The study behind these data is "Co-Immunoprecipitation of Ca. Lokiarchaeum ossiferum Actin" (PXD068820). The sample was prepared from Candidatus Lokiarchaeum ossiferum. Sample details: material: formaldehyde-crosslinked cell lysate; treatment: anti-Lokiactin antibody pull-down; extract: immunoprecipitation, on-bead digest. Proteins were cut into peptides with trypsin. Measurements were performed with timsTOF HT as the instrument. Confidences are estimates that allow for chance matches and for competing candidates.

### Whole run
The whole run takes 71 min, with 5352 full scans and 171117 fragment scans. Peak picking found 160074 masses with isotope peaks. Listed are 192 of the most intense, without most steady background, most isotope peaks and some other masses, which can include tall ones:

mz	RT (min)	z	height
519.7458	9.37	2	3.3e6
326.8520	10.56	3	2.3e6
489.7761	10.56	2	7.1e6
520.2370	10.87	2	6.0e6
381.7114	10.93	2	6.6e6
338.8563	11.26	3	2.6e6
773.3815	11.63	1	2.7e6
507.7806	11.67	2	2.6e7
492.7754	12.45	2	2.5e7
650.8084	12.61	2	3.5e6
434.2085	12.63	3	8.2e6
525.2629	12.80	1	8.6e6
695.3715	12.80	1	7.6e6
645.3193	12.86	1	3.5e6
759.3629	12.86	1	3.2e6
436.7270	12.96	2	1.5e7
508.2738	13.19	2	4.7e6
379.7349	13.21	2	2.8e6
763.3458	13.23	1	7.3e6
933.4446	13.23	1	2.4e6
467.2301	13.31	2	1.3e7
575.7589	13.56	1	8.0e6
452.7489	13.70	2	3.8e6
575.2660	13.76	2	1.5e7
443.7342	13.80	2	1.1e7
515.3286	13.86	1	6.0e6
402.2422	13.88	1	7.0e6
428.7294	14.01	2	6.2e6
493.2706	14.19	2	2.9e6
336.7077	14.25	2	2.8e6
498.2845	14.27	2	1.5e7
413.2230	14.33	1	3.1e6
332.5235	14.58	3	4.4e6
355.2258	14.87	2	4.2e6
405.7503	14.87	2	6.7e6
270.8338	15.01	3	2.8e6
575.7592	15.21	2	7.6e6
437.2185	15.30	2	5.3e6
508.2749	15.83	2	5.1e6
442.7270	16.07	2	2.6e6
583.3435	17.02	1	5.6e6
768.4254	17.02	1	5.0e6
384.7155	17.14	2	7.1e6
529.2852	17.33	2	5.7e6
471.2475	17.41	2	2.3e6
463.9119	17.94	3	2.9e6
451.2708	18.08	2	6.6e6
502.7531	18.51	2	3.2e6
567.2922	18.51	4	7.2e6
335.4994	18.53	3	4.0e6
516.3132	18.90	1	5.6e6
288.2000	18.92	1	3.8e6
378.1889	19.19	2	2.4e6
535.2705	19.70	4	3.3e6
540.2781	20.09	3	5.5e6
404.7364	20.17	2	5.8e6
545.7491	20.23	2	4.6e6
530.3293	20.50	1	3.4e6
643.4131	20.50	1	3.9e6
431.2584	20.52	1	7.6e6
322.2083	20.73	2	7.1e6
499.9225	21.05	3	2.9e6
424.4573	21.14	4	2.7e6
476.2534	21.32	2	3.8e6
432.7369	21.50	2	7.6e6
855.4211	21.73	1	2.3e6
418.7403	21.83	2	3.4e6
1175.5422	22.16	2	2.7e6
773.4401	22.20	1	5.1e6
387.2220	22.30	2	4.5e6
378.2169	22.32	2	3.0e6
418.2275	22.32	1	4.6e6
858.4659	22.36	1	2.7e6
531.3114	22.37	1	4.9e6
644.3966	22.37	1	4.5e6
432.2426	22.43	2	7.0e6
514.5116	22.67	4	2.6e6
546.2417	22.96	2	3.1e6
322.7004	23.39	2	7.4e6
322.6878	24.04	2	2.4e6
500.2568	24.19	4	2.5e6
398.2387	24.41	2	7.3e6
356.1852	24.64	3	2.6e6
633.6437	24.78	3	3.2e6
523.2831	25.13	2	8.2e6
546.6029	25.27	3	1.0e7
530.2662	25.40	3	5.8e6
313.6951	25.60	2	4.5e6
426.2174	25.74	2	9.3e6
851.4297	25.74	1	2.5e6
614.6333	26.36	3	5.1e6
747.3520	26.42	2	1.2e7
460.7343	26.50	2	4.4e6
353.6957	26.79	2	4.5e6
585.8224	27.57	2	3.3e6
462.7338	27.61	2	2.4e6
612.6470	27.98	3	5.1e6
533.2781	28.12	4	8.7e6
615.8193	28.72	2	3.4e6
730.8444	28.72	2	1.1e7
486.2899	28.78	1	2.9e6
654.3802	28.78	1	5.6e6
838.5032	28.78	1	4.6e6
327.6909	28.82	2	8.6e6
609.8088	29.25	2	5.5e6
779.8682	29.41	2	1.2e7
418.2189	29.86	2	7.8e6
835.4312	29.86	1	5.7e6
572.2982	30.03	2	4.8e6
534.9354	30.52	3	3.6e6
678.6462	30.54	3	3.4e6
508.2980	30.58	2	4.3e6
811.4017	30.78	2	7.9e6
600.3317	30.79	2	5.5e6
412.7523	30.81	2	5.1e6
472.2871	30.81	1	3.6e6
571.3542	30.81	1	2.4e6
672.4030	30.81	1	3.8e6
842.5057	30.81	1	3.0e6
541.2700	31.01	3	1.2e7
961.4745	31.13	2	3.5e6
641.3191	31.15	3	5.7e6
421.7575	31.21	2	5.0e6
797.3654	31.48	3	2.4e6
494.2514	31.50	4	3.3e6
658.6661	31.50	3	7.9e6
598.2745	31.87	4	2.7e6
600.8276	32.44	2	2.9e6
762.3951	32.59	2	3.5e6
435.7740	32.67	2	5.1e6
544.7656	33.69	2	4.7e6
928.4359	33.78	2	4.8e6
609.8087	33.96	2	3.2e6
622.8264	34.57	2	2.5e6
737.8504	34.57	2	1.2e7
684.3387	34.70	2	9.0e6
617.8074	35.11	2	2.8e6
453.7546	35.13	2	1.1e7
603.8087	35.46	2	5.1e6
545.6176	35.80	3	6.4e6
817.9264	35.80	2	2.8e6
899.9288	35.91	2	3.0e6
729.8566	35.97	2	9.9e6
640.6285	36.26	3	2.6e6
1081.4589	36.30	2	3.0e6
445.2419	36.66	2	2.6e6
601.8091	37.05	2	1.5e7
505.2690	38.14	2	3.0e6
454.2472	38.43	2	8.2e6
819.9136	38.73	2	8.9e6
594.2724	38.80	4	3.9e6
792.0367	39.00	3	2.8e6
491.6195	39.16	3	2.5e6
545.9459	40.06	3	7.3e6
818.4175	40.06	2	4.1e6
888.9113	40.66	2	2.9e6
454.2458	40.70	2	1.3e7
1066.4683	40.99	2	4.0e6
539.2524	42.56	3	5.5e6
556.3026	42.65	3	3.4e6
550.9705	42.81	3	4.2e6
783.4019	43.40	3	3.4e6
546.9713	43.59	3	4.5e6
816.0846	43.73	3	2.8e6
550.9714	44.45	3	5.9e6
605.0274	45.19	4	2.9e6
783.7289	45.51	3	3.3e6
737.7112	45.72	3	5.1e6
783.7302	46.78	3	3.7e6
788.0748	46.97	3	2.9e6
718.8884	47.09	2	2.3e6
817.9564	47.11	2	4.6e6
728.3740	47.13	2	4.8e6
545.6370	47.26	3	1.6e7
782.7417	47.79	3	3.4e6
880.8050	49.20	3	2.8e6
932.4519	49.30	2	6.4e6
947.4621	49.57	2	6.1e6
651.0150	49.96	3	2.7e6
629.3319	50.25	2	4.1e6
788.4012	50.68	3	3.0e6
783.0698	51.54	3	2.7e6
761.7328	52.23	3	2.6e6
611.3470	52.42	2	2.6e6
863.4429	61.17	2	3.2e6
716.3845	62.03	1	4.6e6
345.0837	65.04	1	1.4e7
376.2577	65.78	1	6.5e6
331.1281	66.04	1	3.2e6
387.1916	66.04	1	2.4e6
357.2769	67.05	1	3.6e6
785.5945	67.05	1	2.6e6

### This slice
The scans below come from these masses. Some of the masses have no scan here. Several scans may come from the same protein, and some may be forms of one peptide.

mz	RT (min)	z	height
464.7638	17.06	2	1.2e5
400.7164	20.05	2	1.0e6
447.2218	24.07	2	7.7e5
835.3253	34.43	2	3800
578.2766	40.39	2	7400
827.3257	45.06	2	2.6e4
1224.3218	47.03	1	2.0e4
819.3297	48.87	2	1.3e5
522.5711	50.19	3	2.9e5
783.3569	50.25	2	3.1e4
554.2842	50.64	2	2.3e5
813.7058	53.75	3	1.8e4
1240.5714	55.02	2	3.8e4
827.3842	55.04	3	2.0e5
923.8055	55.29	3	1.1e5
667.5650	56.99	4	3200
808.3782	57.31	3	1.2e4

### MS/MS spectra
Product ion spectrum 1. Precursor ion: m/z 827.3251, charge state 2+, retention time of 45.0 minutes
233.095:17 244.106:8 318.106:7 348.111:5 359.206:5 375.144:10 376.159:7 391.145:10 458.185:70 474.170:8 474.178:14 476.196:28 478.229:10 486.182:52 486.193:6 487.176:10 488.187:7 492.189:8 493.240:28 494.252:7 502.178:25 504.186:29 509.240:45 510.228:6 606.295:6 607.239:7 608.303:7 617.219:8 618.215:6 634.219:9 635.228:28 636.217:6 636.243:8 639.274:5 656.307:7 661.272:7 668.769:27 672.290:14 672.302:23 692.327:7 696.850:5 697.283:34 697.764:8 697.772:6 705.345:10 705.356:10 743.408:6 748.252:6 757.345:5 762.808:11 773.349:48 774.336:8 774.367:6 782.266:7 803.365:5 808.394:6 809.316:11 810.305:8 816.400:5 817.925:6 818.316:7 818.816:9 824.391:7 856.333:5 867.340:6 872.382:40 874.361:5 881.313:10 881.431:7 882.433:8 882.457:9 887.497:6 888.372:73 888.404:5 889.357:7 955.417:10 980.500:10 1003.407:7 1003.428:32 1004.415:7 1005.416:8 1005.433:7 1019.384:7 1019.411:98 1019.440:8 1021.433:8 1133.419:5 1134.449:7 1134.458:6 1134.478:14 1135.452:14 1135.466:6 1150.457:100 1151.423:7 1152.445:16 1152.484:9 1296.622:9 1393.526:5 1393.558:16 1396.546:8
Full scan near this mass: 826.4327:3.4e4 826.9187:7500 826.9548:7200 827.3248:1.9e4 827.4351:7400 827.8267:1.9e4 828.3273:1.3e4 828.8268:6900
Ranking: {"EMGWMMDTYSM(ox)QK": 0.98}
Assigned peaks: 233.095 a2 | 244.106 internal-GW | 318.106 b3 | 476.196 a4 | 486.182 b4-18 | 504.186 b4 | 509.240 y4 | 607.239 a5 | 608.303 y5-64 | 617.219 b5-18 | 635.228 b5 | 668.769 y10^2 | 672.302 y5 | 697.283 y11^2 | 748.252 b6-18 | 762.808 y12^2 | 773.349 y6 | 818.316 precursor-18^2 | 818.816 precursor-17^2 | 881.313 b7 | 888.372 y7 | 955.417 y8-64 | 1019.411 y8 | 1133.419 y9-17 | 1150.457 y9 | 1393.558 y11

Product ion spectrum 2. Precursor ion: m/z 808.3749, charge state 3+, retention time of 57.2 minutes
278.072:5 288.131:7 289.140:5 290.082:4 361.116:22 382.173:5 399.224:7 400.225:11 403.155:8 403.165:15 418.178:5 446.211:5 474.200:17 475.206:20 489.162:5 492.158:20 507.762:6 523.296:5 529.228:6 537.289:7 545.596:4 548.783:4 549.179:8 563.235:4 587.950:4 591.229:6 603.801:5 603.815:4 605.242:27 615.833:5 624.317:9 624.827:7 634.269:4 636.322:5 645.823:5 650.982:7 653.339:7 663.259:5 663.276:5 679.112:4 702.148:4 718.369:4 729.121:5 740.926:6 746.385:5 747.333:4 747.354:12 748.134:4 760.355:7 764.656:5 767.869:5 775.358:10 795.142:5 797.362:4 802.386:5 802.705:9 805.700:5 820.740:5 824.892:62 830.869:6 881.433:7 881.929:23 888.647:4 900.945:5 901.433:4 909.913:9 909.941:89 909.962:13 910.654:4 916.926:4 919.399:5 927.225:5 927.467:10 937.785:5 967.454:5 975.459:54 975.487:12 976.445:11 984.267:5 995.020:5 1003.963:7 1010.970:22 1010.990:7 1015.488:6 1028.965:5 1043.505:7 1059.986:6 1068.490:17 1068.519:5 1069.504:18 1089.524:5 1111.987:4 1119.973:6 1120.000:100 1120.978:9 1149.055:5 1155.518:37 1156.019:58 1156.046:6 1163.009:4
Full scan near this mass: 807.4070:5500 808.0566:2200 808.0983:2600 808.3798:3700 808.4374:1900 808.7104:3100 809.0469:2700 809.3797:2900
Ranking: {"IACDAMGINEDIYNYLSHPQR": 0.99}
Assigned peaks: 290.082 internal-ACD | 361.116 internal-ACDA | 400.225 y3 | 403.165 b4 | 474.200 b5 | 507.762 y8^2 | 537.289 y4 | 605.242 b6 | 624.317 y5 | 645.823 y10^2 | 747.354 a8 | 767.869 y12^2 | 775.358 b8 | 802.386 precursor-18^3 | 802.705 precursor-17^3 | 824.892 y13^2 | 881.433 y14^2 | 900.945 y15-18^2 | 901.433 y15-17^2 | 909.941 y15^2 | 975.459 y16^2 | 1010.990 y17^2 | 1059.986 y18-17^2 | 1068.490 y18^2 | 1120.000 y19^2 | 1155.518 y20^2 | 1156.019 y20^2 M+1

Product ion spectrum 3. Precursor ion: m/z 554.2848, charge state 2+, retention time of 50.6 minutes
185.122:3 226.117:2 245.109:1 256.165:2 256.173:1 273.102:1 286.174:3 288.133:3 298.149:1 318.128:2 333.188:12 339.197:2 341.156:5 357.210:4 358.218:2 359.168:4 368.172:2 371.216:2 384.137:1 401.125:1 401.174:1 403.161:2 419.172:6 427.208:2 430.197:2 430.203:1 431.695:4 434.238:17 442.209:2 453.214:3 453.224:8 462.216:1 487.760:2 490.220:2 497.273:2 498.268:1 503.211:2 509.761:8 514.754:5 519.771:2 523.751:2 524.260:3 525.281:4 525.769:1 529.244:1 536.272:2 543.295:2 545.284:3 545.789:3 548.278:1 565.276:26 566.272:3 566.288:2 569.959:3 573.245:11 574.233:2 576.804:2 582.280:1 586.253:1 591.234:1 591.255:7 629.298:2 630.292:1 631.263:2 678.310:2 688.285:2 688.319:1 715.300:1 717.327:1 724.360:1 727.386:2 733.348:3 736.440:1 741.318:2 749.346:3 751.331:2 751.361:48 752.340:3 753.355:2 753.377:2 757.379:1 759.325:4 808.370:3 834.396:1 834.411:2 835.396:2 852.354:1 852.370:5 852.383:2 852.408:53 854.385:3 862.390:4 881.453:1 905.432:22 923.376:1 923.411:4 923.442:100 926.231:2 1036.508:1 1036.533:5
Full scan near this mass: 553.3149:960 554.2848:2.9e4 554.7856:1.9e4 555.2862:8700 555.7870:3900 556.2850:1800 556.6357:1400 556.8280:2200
Ranking: {"ALATWMTWK": 0.99}
Assigned peaks: 256.165 b3 | 286.174 internal-LAT | 288.133 internal-TW | 318.128 internal-WM | 333.188 y2 | 339.197 b4-18 | 357.210 b4 | 359.168 internal-ATW | 419.172 internal-TWM | 434.238 y3 | 453.224 y7-18^2 | 509.761 y8-18^2 | 525.281 b5-18 | 543.295 b5 | 545.284 precursor-18^2 | 545.789 precursor-18^2 M+1 | 565.276 y4 | 733.348 y5-18 | 751.361 y5 | 757.379 b7-18 | 834.396 y6-18 | 835.396 y6-17 | 852.408 y6 | 905.432 y7-18 | 923.442 y7 | 1036.533 y8

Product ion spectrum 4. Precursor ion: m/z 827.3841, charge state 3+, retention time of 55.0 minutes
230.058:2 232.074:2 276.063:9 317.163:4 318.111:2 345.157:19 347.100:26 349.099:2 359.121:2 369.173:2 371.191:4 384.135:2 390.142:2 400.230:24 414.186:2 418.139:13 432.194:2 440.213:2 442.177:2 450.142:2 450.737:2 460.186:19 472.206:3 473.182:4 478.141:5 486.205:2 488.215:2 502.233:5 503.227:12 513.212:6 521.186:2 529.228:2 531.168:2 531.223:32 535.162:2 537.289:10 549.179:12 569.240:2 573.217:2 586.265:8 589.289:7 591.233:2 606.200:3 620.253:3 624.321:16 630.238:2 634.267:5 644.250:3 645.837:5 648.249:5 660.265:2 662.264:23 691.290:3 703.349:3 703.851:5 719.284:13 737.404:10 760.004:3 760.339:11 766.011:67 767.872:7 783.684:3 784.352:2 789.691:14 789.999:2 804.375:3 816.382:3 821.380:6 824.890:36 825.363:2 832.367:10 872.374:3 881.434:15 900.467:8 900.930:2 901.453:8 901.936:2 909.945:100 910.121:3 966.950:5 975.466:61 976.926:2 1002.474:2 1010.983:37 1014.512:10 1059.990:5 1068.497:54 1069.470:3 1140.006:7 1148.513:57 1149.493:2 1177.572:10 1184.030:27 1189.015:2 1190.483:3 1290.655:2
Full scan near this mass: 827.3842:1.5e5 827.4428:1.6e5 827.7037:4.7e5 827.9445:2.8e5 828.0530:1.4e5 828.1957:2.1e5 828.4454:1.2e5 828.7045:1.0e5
Relative to scan 2, this peptide measures about 57.03 Da heavier. Shared peaks include that scan's y10^2, y12^2, y13^2, y14^2, y15^2, y16^2, y17^2 and y18^2. Moved by the same mass, divided by the ion's charge: scan 2's b4 to 460.186, b5 to 531.223, b6 to 662.264, b8 to 832.367, y19^2 to 1148.513.
Ranking: {"IAC(cam)DAMGINEDIYNYLSHPQR": 0.99}
Assigned peaks: 232.074 internal-AC(cam) | 276.063 internal-C(cam)D | 317.163 a3 | 318.111 internal-DAM | 345.157 b3 | 347.100 internal-AC(cam)D | 359.121 internal-NED | 400.230 y3 | 418.139 internal-AC(cam)DA | 432.194 a4 | 442.177 b4-18 | 450.737 y7^2 | 460.186 b4 | 472.206 internal-INED | 478.141 internal-C(cam)DAM | 503.227 a5 | 513.212 b5-18 | 531.223 b5 | 537.289 y4 | 589.289 y9^2 | 624.321 y5 | 634.267 a6 | 644.250 b6-18 | 645.837 y10^2 | 662.264 b6 | 691.290 a7 | 703.349 y11^2 | 703.851 y11^2 M+1 | 719.284 b7 | 737.404 y6 | 766.011 y19^3 | 767.872 y12^2 | 789.691 y20^3 | 804.375 a8 | 816.382 y13-17^2 | 821.380 precursor-18^3 | 824.890 y13^2 | 832.367 b8 | 881.434 y14^2 | 900.467 y7 | 900.930 y15-18^2 | 909.945 y15^2 | 966.950 y16-17^2 | 975.466 y16^2 | 1002.474 y17-17^2 | 1010.983 y17^2 | 1014.512 y8 | 1059.990 y18-17^2 | 1068.497 y18^2 | 1140.006 y19-17^2 | 1148.513 y19^2 | 1177.572 y9 | 1184.030 y20^2 | 1190.483 b11 | 1290.655 y10

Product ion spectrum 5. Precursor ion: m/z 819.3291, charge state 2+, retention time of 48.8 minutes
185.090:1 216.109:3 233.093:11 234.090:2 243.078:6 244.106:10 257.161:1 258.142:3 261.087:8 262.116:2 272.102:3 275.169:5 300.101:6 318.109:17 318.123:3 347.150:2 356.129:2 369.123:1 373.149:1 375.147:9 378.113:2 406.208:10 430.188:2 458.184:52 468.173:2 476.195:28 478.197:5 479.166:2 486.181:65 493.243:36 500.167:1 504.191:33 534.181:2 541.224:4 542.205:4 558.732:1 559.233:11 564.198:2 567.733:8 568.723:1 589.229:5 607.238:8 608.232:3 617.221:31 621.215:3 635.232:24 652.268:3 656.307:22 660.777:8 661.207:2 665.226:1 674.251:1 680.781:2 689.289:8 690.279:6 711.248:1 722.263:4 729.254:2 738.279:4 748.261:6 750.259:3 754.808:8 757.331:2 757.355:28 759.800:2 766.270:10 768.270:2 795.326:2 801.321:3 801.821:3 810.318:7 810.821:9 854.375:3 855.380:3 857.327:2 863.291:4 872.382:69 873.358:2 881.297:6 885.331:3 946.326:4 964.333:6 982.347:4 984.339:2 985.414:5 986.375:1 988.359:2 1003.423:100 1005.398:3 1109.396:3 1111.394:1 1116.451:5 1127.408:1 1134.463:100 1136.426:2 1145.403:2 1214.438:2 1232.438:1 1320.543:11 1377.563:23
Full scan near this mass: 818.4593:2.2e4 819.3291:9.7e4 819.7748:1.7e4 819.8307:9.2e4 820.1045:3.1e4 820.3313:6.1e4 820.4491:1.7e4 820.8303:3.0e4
Against scan 1, this peptide measures about 15.99 Da lighter. The peaks in common include that scan's b3, b4, b5 and b7. Shifted by that mass: scan 1's y4 to 493.243, y5 to 656.307, y6 to 757.355, y7 to 872.382, y8 to 1003.423.
Ranking: {"EMGWMMDTYSMQK": 0.99}
Assigned peaks: 233.093 a2 | 243.078 b2-18 | 244.106 internal-GW | 257.161 y2-18 | 258.142 y2-17 | 261.087 b2 | 275.169 y2 | 300.101 b3-18 | 318.109 b3 | 375.147 internal-MGW | 378.113 internal-MMD | 406.208 y3 | 476.195 a4 | 479.166 internal-MMDT | 486.181 b4-18 | 493.243 y4 | 504.191 b4 | 558.732 y9-18^2 | 564.198 internal-WMMD | 567.733 y9^2 | 607.238 a5 | 617.221 b5-18 | 635.232 b5 | 652.268 y10-17^2 | 656.307 y5 | 660.777 y10^2 | 689.289 y11^2 | 738.279 a6 | 748.261 b6-18 | 754.808 y12^2 | 757.355 y6 | 766.270 b6 | 810.318 precursor-18^2 | 810.821 precursor-17^2 | 854.375 y7-18 | 863.291 b7-18 | 872.382 y7 | 881.297 b7 | 964.333 b8-18 | 982.347 b8 | 985.414 y8-18 | 1003.423 y8 | 1116.451 y9-18 | 1127.408 b9-18 | 1134.463 y9 | 1145.403 b9 | 1214.438 b10-18 | 1232.438 b10 | 1320.543 y10 | 1377.563 y11

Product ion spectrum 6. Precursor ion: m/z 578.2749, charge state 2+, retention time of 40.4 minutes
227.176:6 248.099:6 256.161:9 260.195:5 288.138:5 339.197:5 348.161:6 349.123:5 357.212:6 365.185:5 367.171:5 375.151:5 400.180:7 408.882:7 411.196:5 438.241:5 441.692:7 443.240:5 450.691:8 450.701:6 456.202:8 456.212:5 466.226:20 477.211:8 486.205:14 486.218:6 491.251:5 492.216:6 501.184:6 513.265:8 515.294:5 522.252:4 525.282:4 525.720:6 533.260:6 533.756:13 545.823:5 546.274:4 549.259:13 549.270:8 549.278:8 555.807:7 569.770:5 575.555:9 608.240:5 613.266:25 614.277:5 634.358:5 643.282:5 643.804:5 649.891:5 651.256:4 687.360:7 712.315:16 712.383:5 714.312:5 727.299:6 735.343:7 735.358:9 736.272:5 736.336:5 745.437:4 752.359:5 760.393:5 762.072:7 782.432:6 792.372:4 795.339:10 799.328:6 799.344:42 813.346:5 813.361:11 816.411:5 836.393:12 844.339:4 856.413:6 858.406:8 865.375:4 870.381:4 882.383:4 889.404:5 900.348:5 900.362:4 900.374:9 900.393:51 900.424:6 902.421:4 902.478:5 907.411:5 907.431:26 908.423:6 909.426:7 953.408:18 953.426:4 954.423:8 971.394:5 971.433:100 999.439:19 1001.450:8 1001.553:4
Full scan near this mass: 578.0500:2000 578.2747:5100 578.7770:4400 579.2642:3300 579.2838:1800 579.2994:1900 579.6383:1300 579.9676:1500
Relative to scan 3, this peptide measures about 47.98 Da heavier. Recurring here: scan 3's b4. Moved by the same mass: scan 3's y4 to 613.266, y5 to 799.344, y6 to 900.393, y7 to 971.433.
Ranking: {"ALATWM(ox)TW(diox)K": 0.90}
Assigned peaks: 339.197 b4-18 | 348.161 y2-17 | 357.212 b4 | 365.185 y2 | 400.180 y5^2 | 441.692 y6-18^2 | 450.701 y6^2 | 466.226 y3 | 477.211 y7-18^2 | 486.218 y7^2 | 525.282 b5-18 | 533.756 y8-18^2 | 549.270 y4-64 | 569.770 precursor-17^2 | 613.266 y4 | 735.343 y5-64 | 799.344 y5 | 836.393 y6-64 | 882.383 y6-18 | 900.393 y6 | 907.431 y7-64 | 953.426 y7-18 | 971.433 y7

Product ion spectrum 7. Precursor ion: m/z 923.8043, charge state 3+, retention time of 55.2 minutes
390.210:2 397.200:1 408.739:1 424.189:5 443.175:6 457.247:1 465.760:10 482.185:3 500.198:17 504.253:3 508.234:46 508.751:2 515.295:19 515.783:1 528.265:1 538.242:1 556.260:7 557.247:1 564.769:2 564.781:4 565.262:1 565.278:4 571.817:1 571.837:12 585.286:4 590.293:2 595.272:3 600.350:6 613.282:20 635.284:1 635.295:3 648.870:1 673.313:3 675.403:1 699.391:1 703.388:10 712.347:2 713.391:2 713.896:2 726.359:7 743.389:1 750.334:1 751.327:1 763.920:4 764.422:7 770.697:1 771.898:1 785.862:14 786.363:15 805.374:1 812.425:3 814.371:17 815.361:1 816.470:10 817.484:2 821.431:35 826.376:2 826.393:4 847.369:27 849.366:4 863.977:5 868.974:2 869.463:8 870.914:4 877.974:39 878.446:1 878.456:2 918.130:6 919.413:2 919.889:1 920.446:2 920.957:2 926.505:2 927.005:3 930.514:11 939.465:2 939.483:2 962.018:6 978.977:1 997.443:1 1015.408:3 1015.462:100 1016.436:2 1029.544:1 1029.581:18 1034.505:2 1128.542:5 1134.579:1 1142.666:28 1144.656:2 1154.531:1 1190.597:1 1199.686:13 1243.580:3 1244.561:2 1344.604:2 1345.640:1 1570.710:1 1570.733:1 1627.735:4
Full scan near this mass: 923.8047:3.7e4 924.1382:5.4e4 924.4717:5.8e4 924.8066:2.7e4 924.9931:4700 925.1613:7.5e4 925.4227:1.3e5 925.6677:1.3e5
Ranking: {"RFTANIINVIGPETDIPAPDMNTGGR": 0.99}
Assigned peaks: 390.210 y4 | 408.739 b7^2 | 424.189 y8^2 | 443.175 internal-PETD | 457.247 b8-17^2 | 465.760 b8^2 | 504.253 y5 | 508.234 y10^2 | 515.295 b9^2 | 556.260 y11-17^2 | 564.781 y11^2 | 565.278 y11^2 M+1 | 571.837 b10^2 | 600.350 b11^2 | 613.282 y12-18^2 | 635.295 y6 | 648.870 b12^2 | 703.388 b6 | 713.391 b13^2 | 713.896 b13^2 M+1 | 763.920 b14^2 | 785.862 y15^2 | 786.363 y15^2 M+1 | 805.374 y16-18^2 | 812.425 b15-18^2 | 814.371 y16^2 | 816.470 b7 | 821.431 b15^2 | 847.369 y8 | 868.974 b16-18^2 | 869.463 b16-17^2 | 870.914 y17^2 | 877.974 b16^2 | 918.130 precursor-17^3 | 920.446 y18^2 | 926.505 b17^2 | 927.005 b17^2 M+1 | 930.514 b8 | 962.018 b18^2 | 997.443 y10-18 | 1015.462 y10 | 1029.581 b9 | 1128.542 y11 | 1142.666 b10 | 1190.597 b22^2 | 1199.686 b11 | 1243.580 y12 | 1344.604 y13 | 1570.710 y15 | 1627.735 y16

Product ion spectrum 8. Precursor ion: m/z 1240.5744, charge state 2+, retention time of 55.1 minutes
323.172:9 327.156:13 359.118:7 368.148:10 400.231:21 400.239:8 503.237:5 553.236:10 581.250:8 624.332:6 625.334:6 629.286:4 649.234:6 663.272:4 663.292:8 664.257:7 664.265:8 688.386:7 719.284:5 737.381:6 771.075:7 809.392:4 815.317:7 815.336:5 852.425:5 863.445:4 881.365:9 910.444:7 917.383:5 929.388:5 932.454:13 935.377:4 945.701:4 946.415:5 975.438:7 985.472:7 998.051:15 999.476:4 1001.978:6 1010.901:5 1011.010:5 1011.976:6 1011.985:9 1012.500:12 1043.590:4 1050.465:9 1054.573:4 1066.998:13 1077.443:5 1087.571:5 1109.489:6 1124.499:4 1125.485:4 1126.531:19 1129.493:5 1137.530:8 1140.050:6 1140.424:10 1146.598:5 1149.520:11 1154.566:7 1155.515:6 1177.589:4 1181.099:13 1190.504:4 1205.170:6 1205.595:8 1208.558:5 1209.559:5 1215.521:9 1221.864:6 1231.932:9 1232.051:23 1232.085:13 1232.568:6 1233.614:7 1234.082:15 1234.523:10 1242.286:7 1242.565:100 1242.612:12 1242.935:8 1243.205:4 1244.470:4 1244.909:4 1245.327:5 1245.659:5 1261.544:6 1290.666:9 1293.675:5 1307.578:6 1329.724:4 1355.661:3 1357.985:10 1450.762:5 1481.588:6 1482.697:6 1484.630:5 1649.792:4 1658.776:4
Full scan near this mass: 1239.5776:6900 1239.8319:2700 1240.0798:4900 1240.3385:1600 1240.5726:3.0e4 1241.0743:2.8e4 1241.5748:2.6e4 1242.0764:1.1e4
The same neutral mass as scan 4, at another charge and at about the same time. Recurring here: scan 4's b7, b11, y3, y5, y9 and y10.
Ranking: {"IAC(cam)DAMGINEDIYNYLSHPQR": 0.90}
Assigned peaks: 327.156 b3-18 | 400.231 y3 | 624.332 y5 | 719.284 b7 | 929.388 b9-17 | 946.415 b9 | 1001.978 y17-18^2 | 1177.589 y9 | 1190.504 b11 | 1232.051 precursor-17^2 | 1290.666 y10

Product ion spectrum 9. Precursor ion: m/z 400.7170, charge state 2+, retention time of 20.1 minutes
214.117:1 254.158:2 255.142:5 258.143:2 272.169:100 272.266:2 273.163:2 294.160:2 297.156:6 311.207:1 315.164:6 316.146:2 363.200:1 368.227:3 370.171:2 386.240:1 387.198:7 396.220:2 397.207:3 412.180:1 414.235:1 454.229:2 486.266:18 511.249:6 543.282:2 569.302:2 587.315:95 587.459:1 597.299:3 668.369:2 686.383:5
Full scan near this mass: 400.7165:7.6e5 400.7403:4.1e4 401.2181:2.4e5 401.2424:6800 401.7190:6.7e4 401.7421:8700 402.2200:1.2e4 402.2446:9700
Ranking: {"GGVTVDPR": 0.99}
Assigned peaks: 214.117 b3 | 254.158 y2-18 | 255.142 y2-17 | 258.143 internal-GVT | 272.169 y2 | 294.160 y5^2 | 297.156 b4-18 | 315.164 b4 | 363.200 y7-18^2 | 370.171 y3-17 | 386.240 a5 | 387.198 y3 | 396.220 b5-18 | 414.235 b5 | 486.266 y4 | 511.249 b6-18 | 569.302 y5-18 | 587.315 y5 | 668.369 y6-18 | 686.383 y6

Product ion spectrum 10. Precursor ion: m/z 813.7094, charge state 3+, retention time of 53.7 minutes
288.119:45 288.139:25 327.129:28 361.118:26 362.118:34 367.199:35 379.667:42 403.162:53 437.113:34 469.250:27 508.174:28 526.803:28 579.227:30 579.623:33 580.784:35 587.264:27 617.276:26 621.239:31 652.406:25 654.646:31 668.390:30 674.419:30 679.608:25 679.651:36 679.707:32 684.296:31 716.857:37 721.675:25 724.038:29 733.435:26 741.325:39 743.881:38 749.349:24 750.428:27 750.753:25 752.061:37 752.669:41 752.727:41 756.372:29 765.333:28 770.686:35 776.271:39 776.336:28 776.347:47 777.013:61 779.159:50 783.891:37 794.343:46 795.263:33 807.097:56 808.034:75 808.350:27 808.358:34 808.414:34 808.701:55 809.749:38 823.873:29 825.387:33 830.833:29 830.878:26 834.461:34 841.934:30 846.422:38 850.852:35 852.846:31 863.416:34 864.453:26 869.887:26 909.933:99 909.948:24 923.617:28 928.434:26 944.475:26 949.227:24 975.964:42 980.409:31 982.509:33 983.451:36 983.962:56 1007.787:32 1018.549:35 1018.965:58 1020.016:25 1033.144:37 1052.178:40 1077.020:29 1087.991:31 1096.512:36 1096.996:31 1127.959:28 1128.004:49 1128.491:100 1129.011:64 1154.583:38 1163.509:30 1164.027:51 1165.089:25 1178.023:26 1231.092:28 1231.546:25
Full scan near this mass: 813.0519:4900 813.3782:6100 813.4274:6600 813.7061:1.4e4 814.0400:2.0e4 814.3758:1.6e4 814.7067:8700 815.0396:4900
Ranking: unidentified

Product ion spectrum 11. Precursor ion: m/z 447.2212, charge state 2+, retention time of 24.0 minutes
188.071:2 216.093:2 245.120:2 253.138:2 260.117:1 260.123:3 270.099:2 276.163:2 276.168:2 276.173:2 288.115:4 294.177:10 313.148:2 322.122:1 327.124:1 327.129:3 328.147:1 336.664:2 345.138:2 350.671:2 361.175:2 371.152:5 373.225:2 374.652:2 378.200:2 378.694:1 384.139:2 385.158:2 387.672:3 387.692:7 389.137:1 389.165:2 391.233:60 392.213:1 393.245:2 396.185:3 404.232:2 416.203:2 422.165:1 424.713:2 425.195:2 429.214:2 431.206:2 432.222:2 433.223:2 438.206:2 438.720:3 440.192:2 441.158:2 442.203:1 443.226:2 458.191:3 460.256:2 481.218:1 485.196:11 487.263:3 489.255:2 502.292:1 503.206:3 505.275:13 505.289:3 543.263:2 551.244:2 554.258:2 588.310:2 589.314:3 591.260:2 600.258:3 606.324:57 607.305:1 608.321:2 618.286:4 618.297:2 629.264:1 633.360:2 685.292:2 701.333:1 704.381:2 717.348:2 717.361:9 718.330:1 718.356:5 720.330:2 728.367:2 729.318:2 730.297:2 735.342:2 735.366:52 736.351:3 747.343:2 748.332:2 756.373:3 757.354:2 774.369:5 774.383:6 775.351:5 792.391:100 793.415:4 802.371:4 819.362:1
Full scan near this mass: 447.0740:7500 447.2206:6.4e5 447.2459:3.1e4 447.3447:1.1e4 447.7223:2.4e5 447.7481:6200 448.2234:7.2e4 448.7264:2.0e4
Ranking: {"TGETNPFK": 0.99}
Assigned peaks: 253.138 y4^2 | 260.123 a3 | 276.168 y2-18 | 288.115 b3 | 294.177 y2 | 313.148 internal-TNP | 327.129 internal-ETN-18 | 345.138 internal-ETN | 371.152 b4-18 | 387.692 y7-18^2 | 389.165 b4 | 391.233 y3 | 485.196 b5-18 | 487.263 y4-18 | 503.206 b5 | 505.275 y4 | 588.310 y5-18 | 600.258 b6 | 606.324 y5 | 717.361 y6-18 | 718.330 y6-17 | 729.318 b7-18 | 730.297 b7-17 | 735.366 y6 | 747.343 b7 | 774.383 y7-18 | 775.351 y7-17 | 792.391 y7

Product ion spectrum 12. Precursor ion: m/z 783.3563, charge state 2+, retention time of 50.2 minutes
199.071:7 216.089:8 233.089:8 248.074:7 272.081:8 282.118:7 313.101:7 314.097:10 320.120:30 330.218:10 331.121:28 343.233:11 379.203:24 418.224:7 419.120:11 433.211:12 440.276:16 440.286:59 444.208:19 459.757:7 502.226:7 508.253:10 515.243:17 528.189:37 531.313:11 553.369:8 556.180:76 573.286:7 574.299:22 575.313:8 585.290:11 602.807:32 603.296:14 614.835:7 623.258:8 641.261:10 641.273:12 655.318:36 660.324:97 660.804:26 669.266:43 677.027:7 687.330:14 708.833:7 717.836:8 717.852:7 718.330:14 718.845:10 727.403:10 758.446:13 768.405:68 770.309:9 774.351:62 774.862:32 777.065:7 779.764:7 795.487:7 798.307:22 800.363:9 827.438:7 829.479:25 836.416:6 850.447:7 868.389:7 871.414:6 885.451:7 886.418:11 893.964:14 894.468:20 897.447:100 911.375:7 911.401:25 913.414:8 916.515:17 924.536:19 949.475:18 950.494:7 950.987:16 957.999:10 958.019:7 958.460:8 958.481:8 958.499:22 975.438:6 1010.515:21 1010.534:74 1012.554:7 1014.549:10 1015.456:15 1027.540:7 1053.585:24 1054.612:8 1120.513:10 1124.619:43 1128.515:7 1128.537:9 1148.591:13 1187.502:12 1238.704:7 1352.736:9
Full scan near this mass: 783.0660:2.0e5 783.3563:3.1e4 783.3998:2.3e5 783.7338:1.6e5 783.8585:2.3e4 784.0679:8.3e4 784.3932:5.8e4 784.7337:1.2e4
Ranking: {"MDDGHLEIFEGFR": 0.99}
Assigned peaks: 379.203 y3 | 419.120 b4 | 508.253 y4 | 528.189 a5 | 556.180 b5 | 574.299 y9^2 | 602.807 y10^2 | 641.273 a6 | 655.318 y5 | 660.324 y11^2 | 669.266 b6 | 708.833 y12-18^2 | 717.836 y12^2 | 768.405 y6 | 770.309 a7 | 774.351 precursor-18^2 | 798.307 b7 | 897.447 y7 | 911.401 b8 | 1010.534 y8 | 1187.502 b10
Likely also present: NGFIQSLKDDPSQSANLLAEAK (3+, m/z 782.74): 531.313 y5 | 758.446 y7 | 829.479 y8 | 916.515 y9

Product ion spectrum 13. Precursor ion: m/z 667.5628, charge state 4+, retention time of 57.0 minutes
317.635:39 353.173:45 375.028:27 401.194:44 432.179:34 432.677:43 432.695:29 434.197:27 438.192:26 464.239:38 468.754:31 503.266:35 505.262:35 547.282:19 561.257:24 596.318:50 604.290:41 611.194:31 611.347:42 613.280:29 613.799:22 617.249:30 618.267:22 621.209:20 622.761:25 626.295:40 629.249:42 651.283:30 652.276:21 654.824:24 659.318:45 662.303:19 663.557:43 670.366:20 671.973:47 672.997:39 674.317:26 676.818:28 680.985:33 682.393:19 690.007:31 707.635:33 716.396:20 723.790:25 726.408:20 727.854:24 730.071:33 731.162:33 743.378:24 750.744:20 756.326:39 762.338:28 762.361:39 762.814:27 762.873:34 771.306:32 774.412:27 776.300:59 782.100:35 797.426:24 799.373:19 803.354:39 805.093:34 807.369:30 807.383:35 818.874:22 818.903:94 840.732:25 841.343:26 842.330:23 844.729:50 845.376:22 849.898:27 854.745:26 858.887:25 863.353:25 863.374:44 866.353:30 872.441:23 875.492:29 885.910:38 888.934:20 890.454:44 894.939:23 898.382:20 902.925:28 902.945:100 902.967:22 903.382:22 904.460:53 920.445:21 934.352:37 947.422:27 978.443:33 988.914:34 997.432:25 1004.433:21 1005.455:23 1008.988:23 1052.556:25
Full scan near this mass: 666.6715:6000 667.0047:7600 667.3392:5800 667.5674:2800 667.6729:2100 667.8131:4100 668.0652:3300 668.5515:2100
Ranking: none found

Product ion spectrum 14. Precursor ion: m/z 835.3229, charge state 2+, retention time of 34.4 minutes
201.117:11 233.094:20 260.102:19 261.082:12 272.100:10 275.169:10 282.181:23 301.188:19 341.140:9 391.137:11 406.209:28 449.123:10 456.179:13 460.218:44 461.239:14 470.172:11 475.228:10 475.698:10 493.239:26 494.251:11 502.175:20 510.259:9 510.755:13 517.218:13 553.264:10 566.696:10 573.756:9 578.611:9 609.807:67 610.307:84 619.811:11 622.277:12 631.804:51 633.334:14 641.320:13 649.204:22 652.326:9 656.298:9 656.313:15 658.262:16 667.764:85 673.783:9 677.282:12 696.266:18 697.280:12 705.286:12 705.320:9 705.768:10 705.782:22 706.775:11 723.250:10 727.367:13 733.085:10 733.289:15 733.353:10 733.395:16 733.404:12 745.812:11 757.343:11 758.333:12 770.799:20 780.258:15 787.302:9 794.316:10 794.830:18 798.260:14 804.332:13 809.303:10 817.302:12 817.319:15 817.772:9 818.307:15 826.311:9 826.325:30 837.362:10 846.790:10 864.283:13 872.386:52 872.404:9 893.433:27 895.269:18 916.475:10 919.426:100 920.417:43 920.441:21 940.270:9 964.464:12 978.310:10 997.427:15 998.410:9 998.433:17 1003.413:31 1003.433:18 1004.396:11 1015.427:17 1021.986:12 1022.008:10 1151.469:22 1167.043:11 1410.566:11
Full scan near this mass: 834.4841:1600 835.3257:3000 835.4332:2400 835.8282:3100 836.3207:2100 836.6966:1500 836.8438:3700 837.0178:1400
Ranking: {"EMGW(ox)M(ox)MDTYSMQK": 0.40, "EM(ox)GWM(ox)MDTYSMQK": 0.35}
The fragments leave the site open.
Assigned peaks, assuming the first: 233.094 a2 | 275.169 y2 | 406.209 y3 | 475.228 y4-18 | 493.239 y4 | 502.175 b4-18 | 649.204 b5-18 | 656.313 y5 | 667.764 y10-18^2 | 696.266 y11-18^2 | 705.286 y11^2 | 757.343 y6 | 770.799 y12^2 | 780.258 b6-18 | 798.260 b6 | 826.311 precursor-18^2 | 872.386 y7 | 895.269 b7-18 | 1003.413 y8

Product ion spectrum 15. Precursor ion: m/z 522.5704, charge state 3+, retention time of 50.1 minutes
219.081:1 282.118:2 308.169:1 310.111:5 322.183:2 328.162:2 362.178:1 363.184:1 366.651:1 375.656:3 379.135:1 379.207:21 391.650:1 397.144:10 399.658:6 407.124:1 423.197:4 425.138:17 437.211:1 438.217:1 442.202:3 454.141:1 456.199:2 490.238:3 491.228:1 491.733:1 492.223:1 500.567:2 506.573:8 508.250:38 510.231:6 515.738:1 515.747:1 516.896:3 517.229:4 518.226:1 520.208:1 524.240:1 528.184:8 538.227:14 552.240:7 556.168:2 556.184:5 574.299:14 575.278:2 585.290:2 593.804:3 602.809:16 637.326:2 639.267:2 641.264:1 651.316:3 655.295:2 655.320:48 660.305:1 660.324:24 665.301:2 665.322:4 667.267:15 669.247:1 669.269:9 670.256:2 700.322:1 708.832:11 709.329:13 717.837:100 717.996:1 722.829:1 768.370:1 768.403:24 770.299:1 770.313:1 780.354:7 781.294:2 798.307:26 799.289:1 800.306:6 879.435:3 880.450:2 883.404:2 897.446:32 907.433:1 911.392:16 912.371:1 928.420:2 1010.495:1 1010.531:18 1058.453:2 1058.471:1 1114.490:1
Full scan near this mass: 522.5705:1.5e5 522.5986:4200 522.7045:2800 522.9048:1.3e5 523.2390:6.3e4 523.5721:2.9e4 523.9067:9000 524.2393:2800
Same neutral mass as scan 12, at another charge and at about the same time. The peaks in common include scan 12's y5, y6, y7, y8, y9^2, y10^2, y11^2 and y12^2.
Ranking: {"MDDGHLEIFEGFR": 0.99}
Assigned peaks: 219.081 a2 | 308.169 internal-GHL | 322.183 y2 | 328.162 y5^2 | 362.178 y3-17 | 379.207 y3 | 399.658 b7^2 | 423.197 internal-DGHL | 425.138 internal-DDGH | 456.199 b8^2 | 490.238 y4-18 | 491.228 y4-17 | 508.250 y4 | 516.896 precursor-17^3 | 517.229 precursor-17^3 M+1 | 528.184 a5 | 556.184 b5 | 574.299 y9^2 | 593.804 y10-18^2 | 602.809 y10^2 | 651.316 y11-18^2 | 655.320 y5 | 660.324 y11^2 | 669.269 b6 | 708.832 y12-18^2 | 709.329 y12-17^2 | 717.837 y12^2 | 768.403 y6 | 770.313 a7 | 798.307 b7 | 879.435 y7-18 | 883.404 a8 | 897.446 y7 | 911.392 b8 | 1010.531 y8 | 1058.453 b9

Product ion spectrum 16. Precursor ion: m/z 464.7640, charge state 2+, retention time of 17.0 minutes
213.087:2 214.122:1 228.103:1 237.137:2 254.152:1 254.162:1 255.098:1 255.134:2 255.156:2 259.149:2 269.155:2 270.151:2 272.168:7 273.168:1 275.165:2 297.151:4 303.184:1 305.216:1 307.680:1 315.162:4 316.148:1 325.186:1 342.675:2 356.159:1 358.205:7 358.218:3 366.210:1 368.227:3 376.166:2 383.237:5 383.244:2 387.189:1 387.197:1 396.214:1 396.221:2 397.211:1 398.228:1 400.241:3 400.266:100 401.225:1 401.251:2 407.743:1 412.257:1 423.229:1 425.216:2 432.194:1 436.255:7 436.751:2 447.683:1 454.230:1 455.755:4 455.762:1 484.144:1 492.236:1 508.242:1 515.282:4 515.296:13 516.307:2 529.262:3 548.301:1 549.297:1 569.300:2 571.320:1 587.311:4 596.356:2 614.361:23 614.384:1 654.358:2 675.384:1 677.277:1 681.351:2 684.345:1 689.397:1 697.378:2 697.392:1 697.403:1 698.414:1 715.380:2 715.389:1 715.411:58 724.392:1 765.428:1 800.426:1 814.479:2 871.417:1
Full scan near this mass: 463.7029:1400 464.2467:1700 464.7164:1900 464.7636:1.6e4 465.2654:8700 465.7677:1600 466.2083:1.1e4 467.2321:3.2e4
Relative to scan 9, this peptide measures about 128.09 Da heavier. The peaks in common include that scan's b3 and b4. Shifted by that mass, divided by the ion's charge: that scan's y2 to 400.266 (y3 here), y3 to 515.296 (y4 here), y4 to 614.361 (y5 here), y5 to 715.411 (y6 here), y5^2 to 358.205 (y6^2 here).
Ranking: {"GGVTVDPRK": 0.99}
Assigned peaks: 213.087 internal-DP | 214.122 b3 | 254.162 internal-PR | 297.151 b4-18 | 307.680 y5^2 | 315.162 b4 | 316.148 internal-TVD | 358.205 y6^2 | 383.237 y3-17 | 396.221 b5-18 | 400.266 y3 | 407.743 y7^2 | 436.255 y8^2 | 455.762 precursor-18^2 | 515.296 y4 | 529.262 b6 | 596.356 y5-18 | 614.361 y5 | 697.403 y6-18 | 715.411 y6 | 814.479 y7

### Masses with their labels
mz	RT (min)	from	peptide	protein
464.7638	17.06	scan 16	GGVTVDPRK	Glutamate dehydrogenase (A0ABY6HZ48)
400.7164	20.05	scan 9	GGVTVDPR	Glutamate dehydrogenase (A0ABY6HZ48)
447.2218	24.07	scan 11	TGETNPFK	Glutamate dehydrogenase (A0ABY6HZ48)
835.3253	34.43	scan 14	EMGW(ox)M(ox)MDTYSMQK (only a guess)	Glutamate dehydrogenase (A0ABY6HZ48), if the peptide is right
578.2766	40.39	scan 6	ALATWM(ox)TW(diox)K	Glutamate dehydrogenase (A0ABY6HZ48)
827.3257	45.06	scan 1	EMGWMMDTYSM(ox)QK	Glutamate dehydrogenase (A0ABY6HZ48)
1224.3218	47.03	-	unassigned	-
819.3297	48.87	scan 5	EMGWMMDTYSMQK	Glutamate dehydrogenase (A0ABY6HZ48)
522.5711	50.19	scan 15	MDDGHLEIFEGFR	Glutamate dehydrogenase (A0ABY6HZ48)
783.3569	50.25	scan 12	MDDGHLEIFEGFR	Glutamate dehydrogenase (A0ABY6HZ48)
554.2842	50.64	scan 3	ALATWMTWK	Glutamate dehydrogenase (A0ABY6HZ48)
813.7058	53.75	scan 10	unassigned	-
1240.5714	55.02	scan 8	IAC(cam)DAMGINEDIYNYLSHPQR	Glutamate dehydrogenase (A0ABY6HZ48)
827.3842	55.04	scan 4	IAC(cam)DAMGINEDIYNYLSHPQR	Glutamate dehydrogenase (A0ABY6HZ48)
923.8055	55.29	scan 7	RFTANIINVIGPETDIPAPDMNTGGR	Glutamate dehydrogenase (A0ABY6HZ48)
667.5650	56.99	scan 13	unassigned	-
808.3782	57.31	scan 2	IACDAMGINEDIYNYLSHPQR	Glutamate dehydrogenase (A0ABY6HZ48)

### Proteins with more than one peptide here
- Scans 1, 2, 3, 4, 5, 6, 7, 8, 9, 11, 12, 15 and 16: 8 peptides of Glutamate dehydrogenase (NEF87_004432, A0ABY6HZ48). These scans cover residues 2-9, 17-37, 47-59, 86-94, 107-115 and 127-165 of its 418 residues. Scan 14 may belong here too.